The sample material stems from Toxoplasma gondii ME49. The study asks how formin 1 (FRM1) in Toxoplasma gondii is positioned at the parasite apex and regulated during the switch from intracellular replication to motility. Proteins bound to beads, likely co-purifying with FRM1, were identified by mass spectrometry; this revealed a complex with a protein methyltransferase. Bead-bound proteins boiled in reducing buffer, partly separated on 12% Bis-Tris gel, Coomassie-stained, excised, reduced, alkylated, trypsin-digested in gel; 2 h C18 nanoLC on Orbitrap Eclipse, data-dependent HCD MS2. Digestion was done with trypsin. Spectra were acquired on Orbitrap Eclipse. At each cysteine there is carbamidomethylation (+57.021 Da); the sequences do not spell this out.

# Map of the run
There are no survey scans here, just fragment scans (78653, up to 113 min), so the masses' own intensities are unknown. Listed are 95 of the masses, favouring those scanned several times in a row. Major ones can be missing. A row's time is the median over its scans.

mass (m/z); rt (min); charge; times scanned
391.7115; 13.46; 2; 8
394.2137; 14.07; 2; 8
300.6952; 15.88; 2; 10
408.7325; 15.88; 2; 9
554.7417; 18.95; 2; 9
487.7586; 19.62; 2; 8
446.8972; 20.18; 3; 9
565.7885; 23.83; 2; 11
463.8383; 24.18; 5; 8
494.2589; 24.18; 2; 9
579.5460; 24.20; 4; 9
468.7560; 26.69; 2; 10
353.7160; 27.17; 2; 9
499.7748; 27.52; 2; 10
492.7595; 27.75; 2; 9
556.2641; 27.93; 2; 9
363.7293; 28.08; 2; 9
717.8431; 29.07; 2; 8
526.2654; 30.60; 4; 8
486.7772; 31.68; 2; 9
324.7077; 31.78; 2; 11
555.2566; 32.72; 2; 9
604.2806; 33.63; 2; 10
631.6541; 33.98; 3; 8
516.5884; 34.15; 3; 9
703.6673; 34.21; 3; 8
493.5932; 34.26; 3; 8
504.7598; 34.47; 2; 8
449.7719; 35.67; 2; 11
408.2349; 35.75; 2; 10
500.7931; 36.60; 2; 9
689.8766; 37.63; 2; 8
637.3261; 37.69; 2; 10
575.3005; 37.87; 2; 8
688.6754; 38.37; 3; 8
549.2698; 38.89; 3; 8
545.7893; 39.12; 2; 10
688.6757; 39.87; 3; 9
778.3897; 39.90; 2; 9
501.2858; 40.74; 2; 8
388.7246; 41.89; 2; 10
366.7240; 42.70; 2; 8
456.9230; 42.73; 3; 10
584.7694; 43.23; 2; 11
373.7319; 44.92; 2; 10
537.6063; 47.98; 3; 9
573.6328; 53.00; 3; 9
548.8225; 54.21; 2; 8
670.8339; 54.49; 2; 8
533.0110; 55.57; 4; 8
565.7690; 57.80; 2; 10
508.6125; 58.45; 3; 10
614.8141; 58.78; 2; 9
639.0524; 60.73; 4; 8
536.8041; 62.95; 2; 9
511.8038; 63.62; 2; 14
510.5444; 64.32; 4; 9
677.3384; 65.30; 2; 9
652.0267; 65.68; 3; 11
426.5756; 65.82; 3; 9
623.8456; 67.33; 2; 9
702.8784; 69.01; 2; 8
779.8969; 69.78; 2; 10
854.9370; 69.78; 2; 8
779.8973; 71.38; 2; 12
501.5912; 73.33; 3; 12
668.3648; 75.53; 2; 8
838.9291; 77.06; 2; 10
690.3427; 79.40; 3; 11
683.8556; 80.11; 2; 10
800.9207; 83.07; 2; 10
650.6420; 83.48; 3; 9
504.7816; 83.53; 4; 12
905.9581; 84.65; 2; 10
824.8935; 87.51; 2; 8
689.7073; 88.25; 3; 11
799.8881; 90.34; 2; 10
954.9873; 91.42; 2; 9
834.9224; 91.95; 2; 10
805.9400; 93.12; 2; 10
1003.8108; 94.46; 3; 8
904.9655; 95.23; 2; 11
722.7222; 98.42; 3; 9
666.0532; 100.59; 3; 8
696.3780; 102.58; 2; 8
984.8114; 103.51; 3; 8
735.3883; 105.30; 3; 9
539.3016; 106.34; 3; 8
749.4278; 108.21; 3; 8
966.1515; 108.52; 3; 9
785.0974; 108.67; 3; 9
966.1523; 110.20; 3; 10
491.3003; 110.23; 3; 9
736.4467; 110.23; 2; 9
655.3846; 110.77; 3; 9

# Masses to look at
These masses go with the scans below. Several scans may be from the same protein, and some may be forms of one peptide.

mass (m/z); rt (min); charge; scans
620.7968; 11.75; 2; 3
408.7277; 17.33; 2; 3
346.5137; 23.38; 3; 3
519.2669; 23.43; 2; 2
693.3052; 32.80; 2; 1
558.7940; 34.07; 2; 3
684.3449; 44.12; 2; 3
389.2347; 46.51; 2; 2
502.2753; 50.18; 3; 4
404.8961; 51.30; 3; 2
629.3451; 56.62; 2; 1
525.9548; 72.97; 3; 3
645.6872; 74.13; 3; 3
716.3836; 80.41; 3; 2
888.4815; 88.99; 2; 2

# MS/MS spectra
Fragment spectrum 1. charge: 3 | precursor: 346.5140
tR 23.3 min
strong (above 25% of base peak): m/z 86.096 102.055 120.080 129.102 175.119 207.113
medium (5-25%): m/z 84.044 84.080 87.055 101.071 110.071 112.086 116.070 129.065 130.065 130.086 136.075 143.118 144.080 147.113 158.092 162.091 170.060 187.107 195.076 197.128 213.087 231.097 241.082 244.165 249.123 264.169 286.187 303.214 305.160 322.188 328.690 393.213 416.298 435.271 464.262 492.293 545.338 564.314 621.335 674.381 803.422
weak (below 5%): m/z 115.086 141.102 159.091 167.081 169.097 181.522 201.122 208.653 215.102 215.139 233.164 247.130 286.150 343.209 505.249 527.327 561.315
Match: SFEEELKR
Chance of being right: 99%
Other candidates: n/a
Labelled peaks:
y1 175.119
y2 303.214
y3 416.298
y3++ 208.653
y4 545.338
y5 674.381
y6 803.422
y1-NH3 158.092
y2-NH3 286.187
y4-H2O 527.327
y4-H2O++ 264.169
y5-H2O++ 328.690
y6-H2O++ 393.213
a2 207.113
imm. E-H2O 84.044
imm. K-NH3 84.080
imm. L/I 86.096
imm. E 102.055
imm. R-NH3 112.086
imm. F 120.080

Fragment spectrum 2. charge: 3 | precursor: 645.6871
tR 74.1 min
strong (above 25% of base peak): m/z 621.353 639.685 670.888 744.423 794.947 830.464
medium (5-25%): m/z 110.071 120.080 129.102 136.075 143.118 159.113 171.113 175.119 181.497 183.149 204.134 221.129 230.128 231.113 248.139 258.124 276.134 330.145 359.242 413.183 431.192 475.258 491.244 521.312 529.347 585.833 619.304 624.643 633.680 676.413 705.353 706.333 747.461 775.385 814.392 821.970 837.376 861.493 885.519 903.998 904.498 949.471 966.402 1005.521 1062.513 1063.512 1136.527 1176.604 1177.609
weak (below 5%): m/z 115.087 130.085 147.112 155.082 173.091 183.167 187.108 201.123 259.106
Match: QFATFVAERPSLLQTAR
Chance of being right: 99%
Other candidates: n/a
Labelled peaks:
y1 175.119
y8 885.519
y9++ 521.312
y10++ 585.833
y11++ 621.353
y12++ 670.888
y13++ 744.423
y14++ 794.947
y15++ 830.464
y16++ 903.998
b2 276.134
b2-H2O 258.124
b2-NH3 259.106
b3-NH3 330.145
b4-NH3 431.192
a2 248.139
precursor-H2O+++ 639.685
int. VA-CO 143.118
int. AT-H2O 155.082
int. VA 171.113
int. AT 173.091
int. SL 201.123
imm. F 120.080
y16++ 13C 904.498

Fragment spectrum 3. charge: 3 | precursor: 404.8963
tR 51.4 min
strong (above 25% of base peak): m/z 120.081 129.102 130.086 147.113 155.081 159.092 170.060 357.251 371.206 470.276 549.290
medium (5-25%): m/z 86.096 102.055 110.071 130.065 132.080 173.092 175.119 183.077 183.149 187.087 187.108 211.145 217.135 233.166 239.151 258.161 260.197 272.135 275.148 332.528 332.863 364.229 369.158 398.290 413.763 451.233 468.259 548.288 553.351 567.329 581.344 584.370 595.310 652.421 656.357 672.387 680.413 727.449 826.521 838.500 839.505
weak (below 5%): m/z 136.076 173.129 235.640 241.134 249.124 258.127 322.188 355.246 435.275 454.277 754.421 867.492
Match: EAWVVRDPIK
Chance of being right: 99%
Other candidates: n/a
Labelled peaks:
y1 147.113
y2 260.197
y3 357.251
y6 727.449
y6++ 364.229
y7 826.521
y7++ 413.763
b6++ 371.206
y1-H2O 129.102
y1-NH3 130.086
b2-H2O 183.077
b3-H2O 369.158
a1 102.055
a2 173.092
int. VVR 355.246
int. VRDP 468.259
int. VVRD 470.276
imm. L/I 86.096
imm. W 159.092

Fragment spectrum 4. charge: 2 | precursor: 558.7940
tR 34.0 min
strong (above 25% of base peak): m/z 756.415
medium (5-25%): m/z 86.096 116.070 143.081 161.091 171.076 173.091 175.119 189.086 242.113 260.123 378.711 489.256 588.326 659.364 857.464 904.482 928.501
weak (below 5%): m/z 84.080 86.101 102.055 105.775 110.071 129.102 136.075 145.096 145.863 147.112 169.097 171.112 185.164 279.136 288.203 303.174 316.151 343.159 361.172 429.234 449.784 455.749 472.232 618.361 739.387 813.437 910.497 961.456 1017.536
Match: STATPAVWQR
Chance of being right: 99%
Other candidates: n/a
Labelled peaks:
y1 175.119
y2 303.174
y3 489.256
y4 588.326
y5 659.364
y6 756.415
y6++ 378.711
y7 857.464
y7++ 429.234
y8 928.501
b2 189.086
b3 260.123
b4 361.172
y3-NH3 472.232
y6-NH3 739.387
y8-H2O 910.497
y8-H2O++ 455.749
b2-H2O 171.076
b3-H2O 242.113
b4-H2O 343.159
a2 161.091
int. TA-CO 145.096
int. PA 169.097
int. AV 171.112
int. TA 173.091

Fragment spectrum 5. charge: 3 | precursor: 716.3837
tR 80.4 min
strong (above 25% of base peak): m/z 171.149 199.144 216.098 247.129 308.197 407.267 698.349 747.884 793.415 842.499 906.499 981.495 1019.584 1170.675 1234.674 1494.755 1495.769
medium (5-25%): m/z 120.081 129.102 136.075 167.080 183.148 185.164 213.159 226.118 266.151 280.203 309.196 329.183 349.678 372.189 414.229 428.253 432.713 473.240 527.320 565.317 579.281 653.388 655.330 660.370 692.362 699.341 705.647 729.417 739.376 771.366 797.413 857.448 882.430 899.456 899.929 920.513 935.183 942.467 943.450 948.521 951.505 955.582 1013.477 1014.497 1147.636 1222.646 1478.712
Match: AGDKTPQPSVLQSANPPIVID
Chance of being right: 90%
Other candidates: n/a
Labelled peaks:
y2 247.129
y6 653.388
b4 372.189
b5 473.240
b7 698.349
b7++ 349.678
b9 882.430
b10 981.495
b12 1222.646
b15 1494.755
b15++ 747.884
b9-H2O++ 432.713
a3 216.098
int. PPI 308.197
int. LQS 329.183
int. PPIV 407.267
int. SVLQ 428.253
b15 13C 1495.769
Probably mixed in: VVSQLLTLM(ox)DGLK, 2+, precursor 716.91. Ions: b2 199.144, b5 527.320, y5 579.281, y6 692.362, y7 793.415, y8 906.499, y9 1019.584, y10 1147.636, y11 1234.674

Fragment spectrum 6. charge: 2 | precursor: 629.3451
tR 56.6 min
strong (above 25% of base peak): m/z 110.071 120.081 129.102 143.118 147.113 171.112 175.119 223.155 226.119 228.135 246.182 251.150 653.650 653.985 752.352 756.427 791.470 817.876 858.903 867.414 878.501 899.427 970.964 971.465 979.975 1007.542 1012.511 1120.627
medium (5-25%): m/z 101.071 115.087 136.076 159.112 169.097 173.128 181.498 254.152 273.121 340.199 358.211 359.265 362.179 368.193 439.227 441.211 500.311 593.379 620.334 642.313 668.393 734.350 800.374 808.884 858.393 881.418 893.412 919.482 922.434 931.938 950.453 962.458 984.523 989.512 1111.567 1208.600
Match: HLESPTSFLVK
Chance of being right: 99%
Other candidates: n/a
Labelled peaks:
y1 147.113
y2 246.182
y3 359.265
y7 791.470
y8 878.501
y9 1007.542
y10 1120.627
b2 251.150
b7 752.352
b8 899.427
b9 1012.511
y1-H2O 129.102
b3-H2O 362.179
b7-H2O 734.350
b8-H2O 881.418
b8-H2O++ 441.211
a2 223.155
a9 984.523
imm. H 110.071
imm. F 120.081

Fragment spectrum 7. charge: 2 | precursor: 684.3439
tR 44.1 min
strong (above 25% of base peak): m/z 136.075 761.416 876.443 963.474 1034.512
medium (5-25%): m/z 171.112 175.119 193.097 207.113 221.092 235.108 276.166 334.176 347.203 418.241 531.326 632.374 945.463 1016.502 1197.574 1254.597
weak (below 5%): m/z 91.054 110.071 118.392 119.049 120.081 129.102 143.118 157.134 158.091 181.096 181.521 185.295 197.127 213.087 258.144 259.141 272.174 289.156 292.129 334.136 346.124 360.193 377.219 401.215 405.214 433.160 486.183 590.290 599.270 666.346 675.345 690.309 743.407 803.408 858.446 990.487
Match: LGYASDETIAATR
Chance of being right: 99%
Other candidates: n/a
Labelled peaks:
y1 175.119
y2 276.166
y3 347.203
y4 418.241
y5 531.326
y6 632.374
y7 761.416
y8 876.443
y9 963.474
y10 1034.512
y11 1197.574
y12 1254.597
b2 171.112
b3 334.176
b4 405.214
y1-NH3 158.091
y2-NH3 259.141
y4-NH3 401.215
y7-H2O 743.407
y9-H2O 945.463
y10-H2O 1016.502
y11-H2O++ 590.290
a2 143.118
a4 377.219
precursor-H2O++ 675.345
int. GY-CO 193.097
int. YA-CO 207.113
int. GY 221.092
int. YA 235.108
int. GYA 292.129
int. DET 346.124
int. SDET 433.160
imm. Y 136.075

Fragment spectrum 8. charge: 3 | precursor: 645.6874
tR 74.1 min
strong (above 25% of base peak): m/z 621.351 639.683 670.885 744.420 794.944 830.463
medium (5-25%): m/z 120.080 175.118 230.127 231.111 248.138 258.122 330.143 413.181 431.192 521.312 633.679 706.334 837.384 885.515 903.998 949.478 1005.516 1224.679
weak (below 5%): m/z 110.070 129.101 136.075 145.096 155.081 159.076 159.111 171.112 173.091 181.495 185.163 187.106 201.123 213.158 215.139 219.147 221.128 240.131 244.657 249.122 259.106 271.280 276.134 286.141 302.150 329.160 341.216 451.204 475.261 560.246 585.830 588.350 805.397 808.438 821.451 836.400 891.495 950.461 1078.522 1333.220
Same precursor as scan 2 and at about the same time. Shared peaks include that scan's y9++, y10++, y11++, y12++, y13++, y14++, y15++ and y16++.
Match: QFATFVAERPSLLQTAR
Chance of being right: 99%
Other candidates: n/a
Labelled peaks:
y1 175.118
y4 475.261
y5 588.350
y8 885.515
y9++ 521.312
y10++ 585.830
y11++ 621.351
y12++ 670.885
y13++ 744.420
y14++ 794.944
y15++ 830.463
y16++ 903.998
b2 276.134
y11-NH3 1224.679
y15-H2O++ 821.451
b2-H2O 258.122
b2-NH3 259.106
b3-H2O 329.160
b3-NH3 330.143
b4-NH3 431.192
a2 248.138
precursor-H2O+++ 639.683
int. AT-CO 145.096
int. AT-H2O 155.081
int. VA 171.112
int. AT 173.091
int. SL 201.123
int. TF-CO 221.128
int. TF-H2O 231.111
int. TF 249.122
imm. F 120.080

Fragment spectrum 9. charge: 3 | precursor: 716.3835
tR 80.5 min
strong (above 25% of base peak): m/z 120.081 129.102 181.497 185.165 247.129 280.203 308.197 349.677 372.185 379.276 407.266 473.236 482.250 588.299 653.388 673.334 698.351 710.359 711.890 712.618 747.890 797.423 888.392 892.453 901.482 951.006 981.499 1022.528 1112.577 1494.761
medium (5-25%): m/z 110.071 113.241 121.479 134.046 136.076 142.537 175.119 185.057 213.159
The same precursor as scan 5 and at about the same time. The peaks in common include that scan's b5, b7, b7++, b10, b15, b15++, y2 and y6.
Match: AGDKTPQPSVLQSANPPIVID
Chance of being right: 90%
Other candidates: n/a
Labelled peaks:
y1 134.046
y2 247.129
y6 653.388
b4 372.185
b5 473.236
b7 698.351
b7++ 349.677
b10 981.499
b15 1494.761
b15++ 747.890
b18++ 901.482
b19++ 951.006
b10-H2O++ 482.250
int. VL-CO 185.165
int. VL 213.159
int. PPI 308.197
int. PPIV 407.266

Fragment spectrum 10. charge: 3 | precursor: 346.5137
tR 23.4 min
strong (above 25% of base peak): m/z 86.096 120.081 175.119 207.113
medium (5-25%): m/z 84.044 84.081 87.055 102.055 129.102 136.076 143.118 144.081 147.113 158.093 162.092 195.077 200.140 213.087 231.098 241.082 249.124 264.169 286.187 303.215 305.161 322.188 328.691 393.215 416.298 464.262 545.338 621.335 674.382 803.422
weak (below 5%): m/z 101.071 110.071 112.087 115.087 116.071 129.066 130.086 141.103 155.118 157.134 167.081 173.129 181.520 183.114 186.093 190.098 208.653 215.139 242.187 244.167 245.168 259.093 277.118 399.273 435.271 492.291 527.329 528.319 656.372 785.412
The same precursor as scan 1 and at about the same time. Shared peaks include scan 1's y1, y2, y3, y3++, y4, y5 and y6.
Match: SFEEELKR
Chance of being right: 99%
Other candidates: n/a
Labelled peaks:
y1 175.119
y2 303.215
y3 416.298
y3++ 208.653
y4 545.338
y5 674.382
y6 803.422
y1-NH3 158.093
y2-NH3 286.187
y3-NH3 399.273
y3-NH3++ 200.140
y4-H2O 527.329
y4-NH3 528.319
y4-H2O++ 264.169
y5-H2O 656.372
y5-H2O++ 328.691
y6-H2O 785.412
y6-H2O++ 393.215
a2 207.113
int. EE-CO 231.098
int. EE-H2O 241.082
int. LK 242.187
int. FE-CO 249.124
int. EE 259.093
int. FE 277.118
imm. E-H2O 84.044
imm. K-NH3 84.081
imm. L/I 86.096
imm. E 102.055
imm. R-NH3 112.087
imm. F 120.081

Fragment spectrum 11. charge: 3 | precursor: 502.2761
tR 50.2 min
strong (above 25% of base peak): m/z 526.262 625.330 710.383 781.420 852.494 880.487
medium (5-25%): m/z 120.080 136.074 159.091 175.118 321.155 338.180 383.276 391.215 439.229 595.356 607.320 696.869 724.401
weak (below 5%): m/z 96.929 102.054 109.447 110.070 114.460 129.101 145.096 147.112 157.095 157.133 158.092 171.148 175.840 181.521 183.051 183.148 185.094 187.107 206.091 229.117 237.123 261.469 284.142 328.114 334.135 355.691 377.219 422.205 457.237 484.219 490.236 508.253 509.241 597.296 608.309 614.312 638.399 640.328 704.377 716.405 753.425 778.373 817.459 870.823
Match: LLRPDDAVVSTYR
Chance of being right: 99%
Other candidates: n/a
Labelled peaks:
y1 175.118
y2 338.180
y3 439.229
y4 526.262
y5 625.330
y6 724.401
b3 383.276
b5 595.356
b6 710.383
b6++ 355.691
b7 781.420
b7++ 391.215
b8 880.487
y1-NH3 158.092
y2-NH3 321.155
y3-NH3 422.205
y4-H2O 508.253
y5-H2O 607.320
y5-NH3 608.309
a7 753.425
a8 852.494
int. VS 187.107
int. PDD 328.114
imm. Y 136.074

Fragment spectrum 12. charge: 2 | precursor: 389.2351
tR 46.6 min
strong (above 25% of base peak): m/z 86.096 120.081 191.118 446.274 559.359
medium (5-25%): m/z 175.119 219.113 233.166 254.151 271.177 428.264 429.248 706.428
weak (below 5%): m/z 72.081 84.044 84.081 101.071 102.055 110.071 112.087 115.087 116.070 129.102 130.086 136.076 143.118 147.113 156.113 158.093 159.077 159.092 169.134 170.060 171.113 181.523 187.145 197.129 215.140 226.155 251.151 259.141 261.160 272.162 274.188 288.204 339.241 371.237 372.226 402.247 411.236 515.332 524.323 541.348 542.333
Match: AFLGTLR
Chance of being right: 99%
Other candidates: n/a
Labelled peaks:
y1 175.119
y2 288.204
y4 446.274
y5 559.359
y6 706.428
b2 219.113
y1-NH3 158.093
y2-NH3 271.177
y3-NH3 372.226
y4-H2O 428.264
y4-NH3 429.248
y5-H2O 541.348
y5-NH3 542.333
a2 191.118
int. LG-CO 143.118
int. GT 159.077
int. LG 171.113
int. TL-CO 187.145
int. TL-H2O 197.129
int. TL 215.140
int. FL-CO 233.166
int. LGT-H2O 254.151
int. FL 261.160
int. LGT 272.162
imm. L/I 86.096
imm. R-NH3 112.087
imm. F 120.081

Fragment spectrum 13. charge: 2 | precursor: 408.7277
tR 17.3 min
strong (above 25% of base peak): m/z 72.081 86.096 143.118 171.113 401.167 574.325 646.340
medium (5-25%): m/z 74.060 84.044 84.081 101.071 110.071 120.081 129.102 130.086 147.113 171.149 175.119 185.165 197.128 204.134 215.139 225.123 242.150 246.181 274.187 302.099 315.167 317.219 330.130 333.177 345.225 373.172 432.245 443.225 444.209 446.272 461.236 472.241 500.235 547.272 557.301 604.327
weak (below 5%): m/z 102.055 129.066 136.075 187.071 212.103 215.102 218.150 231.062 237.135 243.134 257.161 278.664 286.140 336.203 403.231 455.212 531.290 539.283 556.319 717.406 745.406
Match: AVVDDAVK
Chance of being right: 99%
Other candidates: n/a
Labelled peaks:
y1 147.113
y2 246.181
y3 317.219
y4 432.245
y5 547.272
y6 646.340
y7 745.406
b2 171.113
b5 500.235
y1-H2O 129.102
y1-NH3 130.086
a2 143.118
a5 472.241
int. DA 187.071
int. VD 215.102
int. DD 231.062
int. DAV 286.140
int. DDA 302.099
int. VDD 330.130
int. VDDA 401.167
imm. V 72.081
imm. K-NH3 84.081

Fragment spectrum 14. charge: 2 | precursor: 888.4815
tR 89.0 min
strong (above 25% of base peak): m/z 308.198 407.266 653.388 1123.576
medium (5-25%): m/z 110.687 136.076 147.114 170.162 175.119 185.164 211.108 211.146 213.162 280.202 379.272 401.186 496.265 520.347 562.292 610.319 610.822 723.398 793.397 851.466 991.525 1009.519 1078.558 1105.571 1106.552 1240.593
Against scan 9, this peptide measures about 371.18 Da lighter. The peaks in common include scan 9's y6. Moved by the same mass: that scan's b10 to 610.319 (b6 here), b15 to 1123.576 (b11 here).
Match: TPQPSVLQSANPPIVID
Chance of being right: 90%
Other candidates: n/a
Labelled peaks:
y6 653.388
b6 610.319
b7 723.398
b8 851.466
b10 1009.519
b11 1123.576
b10-H2O 991.525
b11-H2O 1105.571
b11-NH3 1106.552
int. PI 211.146
int. PPI 308.198
int. PPIV 407.266
int. PPIVI 520.347

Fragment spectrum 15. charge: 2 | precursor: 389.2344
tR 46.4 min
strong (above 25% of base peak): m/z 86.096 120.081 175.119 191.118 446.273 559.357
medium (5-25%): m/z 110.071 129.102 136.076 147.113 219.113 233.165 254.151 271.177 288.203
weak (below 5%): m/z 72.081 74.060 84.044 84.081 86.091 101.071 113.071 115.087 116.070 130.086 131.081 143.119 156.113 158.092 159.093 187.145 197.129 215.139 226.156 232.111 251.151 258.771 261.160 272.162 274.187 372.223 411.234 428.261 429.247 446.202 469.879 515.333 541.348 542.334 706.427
Same precursor as scan 12 and at about the same time. Shared peaks include scan 12's b2, y1, y2, y4, y5 and y6.
Match: AFLGTLR
Chance of being right: 99%
Other candidates: n/a
Labelled peaks:
y1 175.119
y2 288.203
y4 446.273
y5 559.357
y6 706.427
b2 219.113
y1-NH3 158.092
y2-NH3 271.177
y3-NH3 372.223
y4-H2O 428.261
y4-NH3 429.247
y5-H2O 541.348
y5-NH3 542.334
a2 191.118
int. TL-CO 187.145
int. TL-H2O 197.129
int. TL 215.139
int. FL-CO 233.165
int. LGT-H2O 254.151
int. FL 261.160
int. LGT 272.162
imm. T 74.060
imm. L/I 86.096
imm. F 120.081

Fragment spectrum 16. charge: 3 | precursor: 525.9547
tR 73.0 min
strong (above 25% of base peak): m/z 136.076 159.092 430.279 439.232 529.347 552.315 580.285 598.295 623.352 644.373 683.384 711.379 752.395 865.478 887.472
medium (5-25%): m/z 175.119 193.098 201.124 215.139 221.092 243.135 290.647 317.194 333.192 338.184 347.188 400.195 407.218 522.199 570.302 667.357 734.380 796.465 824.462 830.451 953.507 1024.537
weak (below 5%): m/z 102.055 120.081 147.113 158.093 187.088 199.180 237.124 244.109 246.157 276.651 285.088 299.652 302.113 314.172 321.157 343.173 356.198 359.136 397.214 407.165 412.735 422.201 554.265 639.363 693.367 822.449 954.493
Match: RGEGPTLIEALTYR
Chance of being right: 99%
Other candidates: n/a
Labelled peaks:
y1 175.119
y2 338.184
y3 439.232
y4 552.315
y5 623.352
y6 752.395
y7 865.478
b3 343.173
b4 400.195
b6 598.295
b6++ 299.652
b7 711.379
b7++ 356.198
b8 824.462
b8++ 412.735
b9 953.507
b10 1024.537
y1-NH3 158.093
y2-NH3 321.157
y3-NH3 422.201
y6-H2O 734.380
b6-H2O 580.285
b6-H2O++ 290.647
b7-H2O 693.367
b7-H2O++ 347.188
a6 570.302
a7 683.384
a8 796.465
int. TL 215.139
int. IE 243.135
int. IEA 314.172
imm. E 102.055
imm. Y 136.076
Probably mixed in: YGWDVLAAR, 2+, precursor 525.77. Ions: b2 221.092, y2 246.157, y3 317.194, y4 430.279, b4 522.199, y5 529.347, y6 644.373, y7 830.451, y8 887.472

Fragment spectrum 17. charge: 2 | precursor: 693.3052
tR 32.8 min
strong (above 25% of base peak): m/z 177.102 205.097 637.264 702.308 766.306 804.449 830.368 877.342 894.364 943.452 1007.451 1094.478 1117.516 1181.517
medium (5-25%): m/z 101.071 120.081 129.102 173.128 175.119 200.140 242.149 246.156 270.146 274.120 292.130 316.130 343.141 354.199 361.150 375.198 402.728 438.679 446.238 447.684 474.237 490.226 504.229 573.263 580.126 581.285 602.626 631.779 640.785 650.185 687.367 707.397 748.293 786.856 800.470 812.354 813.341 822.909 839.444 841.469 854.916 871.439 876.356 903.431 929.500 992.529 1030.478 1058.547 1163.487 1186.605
Match: GFSSLQEM(ox)DEAR
Chance of being right: 99%
Other candidates: n/a
Labelled peaks:
y1 175.119
y2 246.156
y3 375.198
y4 490.226
y5 637.264
y6 766.306
y7 894.364
y7++ 447.684
y8 1007.451
y8++ 504.229
y9 1094.478
y10 1181.517
b2 205.097
b3 292.130
y5-CH4SO 573.263
y6-CH4SO 702.308
y6-H2O 748.293
y7-CH4SO 830.368
y7-H2O 876.356
y7-NH3 877.342
y7-H2O++ 438.679
y8-CH4SO 943.452
y9-CH4SO 1030.478
y10-CH4SO 1117.516
b3-H2O 274.120
b4-H2O 361.150
b5-H2O 474.237
a2 177.102
int. LQ 242.149
imm. Q 101.071
imm. F 120.081

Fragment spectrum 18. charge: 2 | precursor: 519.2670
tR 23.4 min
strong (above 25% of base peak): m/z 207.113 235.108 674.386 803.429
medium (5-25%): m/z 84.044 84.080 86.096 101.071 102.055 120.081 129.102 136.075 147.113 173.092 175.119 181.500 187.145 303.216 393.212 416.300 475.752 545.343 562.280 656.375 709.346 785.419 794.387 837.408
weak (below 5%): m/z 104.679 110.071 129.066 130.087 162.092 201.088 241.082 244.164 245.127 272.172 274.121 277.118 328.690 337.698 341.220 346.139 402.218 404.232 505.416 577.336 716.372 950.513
The same neutral mass as scan 10, in a different charge state and at about the same time. Recurring here: scan 10's y1, y2, y3, y4, y5 and y6.
Match: SFEEELKR
Chance of being right: 99%
Other candidates: n/a
Labelled peaks:
y1 175.119
y2 303.216
y3 416.300
y4 545.343
y5 674.386
y5++ 337.698
y6 803.429
y6++ 402.218
y7++ 475.752
b2 235.108
y5-H2O 656.375
y5-H2O++ 328.690
y6-H2O 785.419
y6-H2O++ 393.212
b3-H2O 346.139
a2 207.113
int. FE 277.118
imm. E-H2O 84.044
imm. K-NH3 84.080
imm. L/I 86.096
imm. E 102.055
imm. F 120.081

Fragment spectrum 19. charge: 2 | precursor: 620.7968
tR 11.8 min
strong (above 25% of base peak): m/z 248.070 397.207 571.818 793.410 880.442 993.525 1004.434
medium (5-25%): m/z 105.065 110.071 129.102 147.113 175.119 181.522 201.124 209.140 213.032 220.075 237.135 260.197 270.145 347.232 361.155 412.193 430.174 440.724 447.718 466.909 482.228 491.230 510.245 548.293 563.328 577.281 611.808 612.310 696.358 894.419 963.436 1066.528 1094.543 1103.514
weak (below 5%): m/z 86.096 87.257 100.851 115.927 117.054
Match: SCLSPQQQHR
Chance of being right: 99%
Other candidates: n/a
Labelled peaks:
y1 175.119
y5 696.358
y6 793.410
y6++ 397.207
y7 880.442
y7++ 440.724
y8 993.525
y9++ 577.281
b2 248.070
b3 361.155
b4-H2O 430.174
a2 220.075
int. LS 201.124
imm. L/I 86.096
imm. H 110.071

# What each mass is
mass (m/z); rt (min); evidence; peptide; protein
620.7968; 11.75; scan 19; SCLSPQQQHR; PDHE1A
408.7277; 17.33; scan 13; AVVDDAVK; PDHE1A
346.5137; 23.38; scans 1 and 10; SFEEELKR; PDHE1A
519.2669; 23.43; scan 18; SFEEELKR; PDHE1A
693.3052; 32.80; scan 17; GFSSLQEM(ox)DEAR; ATP-dependent RNA helicase (S8EW15)
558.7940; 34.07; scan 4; STATPAVWQR; PDHE1A
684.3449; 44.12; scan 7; LGYASDETIAATR; PDHE1A
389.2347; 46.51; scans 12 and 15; AFLGTLR; ATP-dependent RNA helicase (S8EW15)
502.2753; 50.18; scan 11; LLRPDDAVVSTYR; PDHE1A
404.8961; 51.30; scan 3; EAWVVRDPIK; PDHE1A
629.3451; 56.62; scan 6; HLESPTSFLVK; ATP-dependent RNA helicase (S8EW15)
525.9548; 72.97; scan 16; RGEGPTLIEALTYR; PDHE1A
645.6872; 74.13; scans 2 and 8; QFATFVAERPSLLQTAR; ATP-dependent RNA helicase (S8EW15)
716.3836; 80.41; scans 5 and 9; AGDKTPQPSVLQSANPPIVID; PDHE1A
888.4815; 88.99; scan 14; TPQPSVLQSANPPIVID; PDHE1A

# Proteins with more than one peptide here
- Scans 1, 3, 4, 5, 7, 9, 10, 11, 13, 14, 16, 18 and 19: 10 peptides of Pyruvate dehydrogenase E1 component subunit alpha (PDHE1A, S8ENF7). These scans cover residues 241-250, 304-316, 445-454, 486-499, 518-548, 553-560 and 615-635 of its 635 residues.
- Scans 2, 6, 8, 12, 15 and 17: 4 peptides of ATP-dependent RNA helicase (TGME49_251480, S8EW15). These scans cover residues 811-822, 838-865 and 867-873 of its 1106 residues.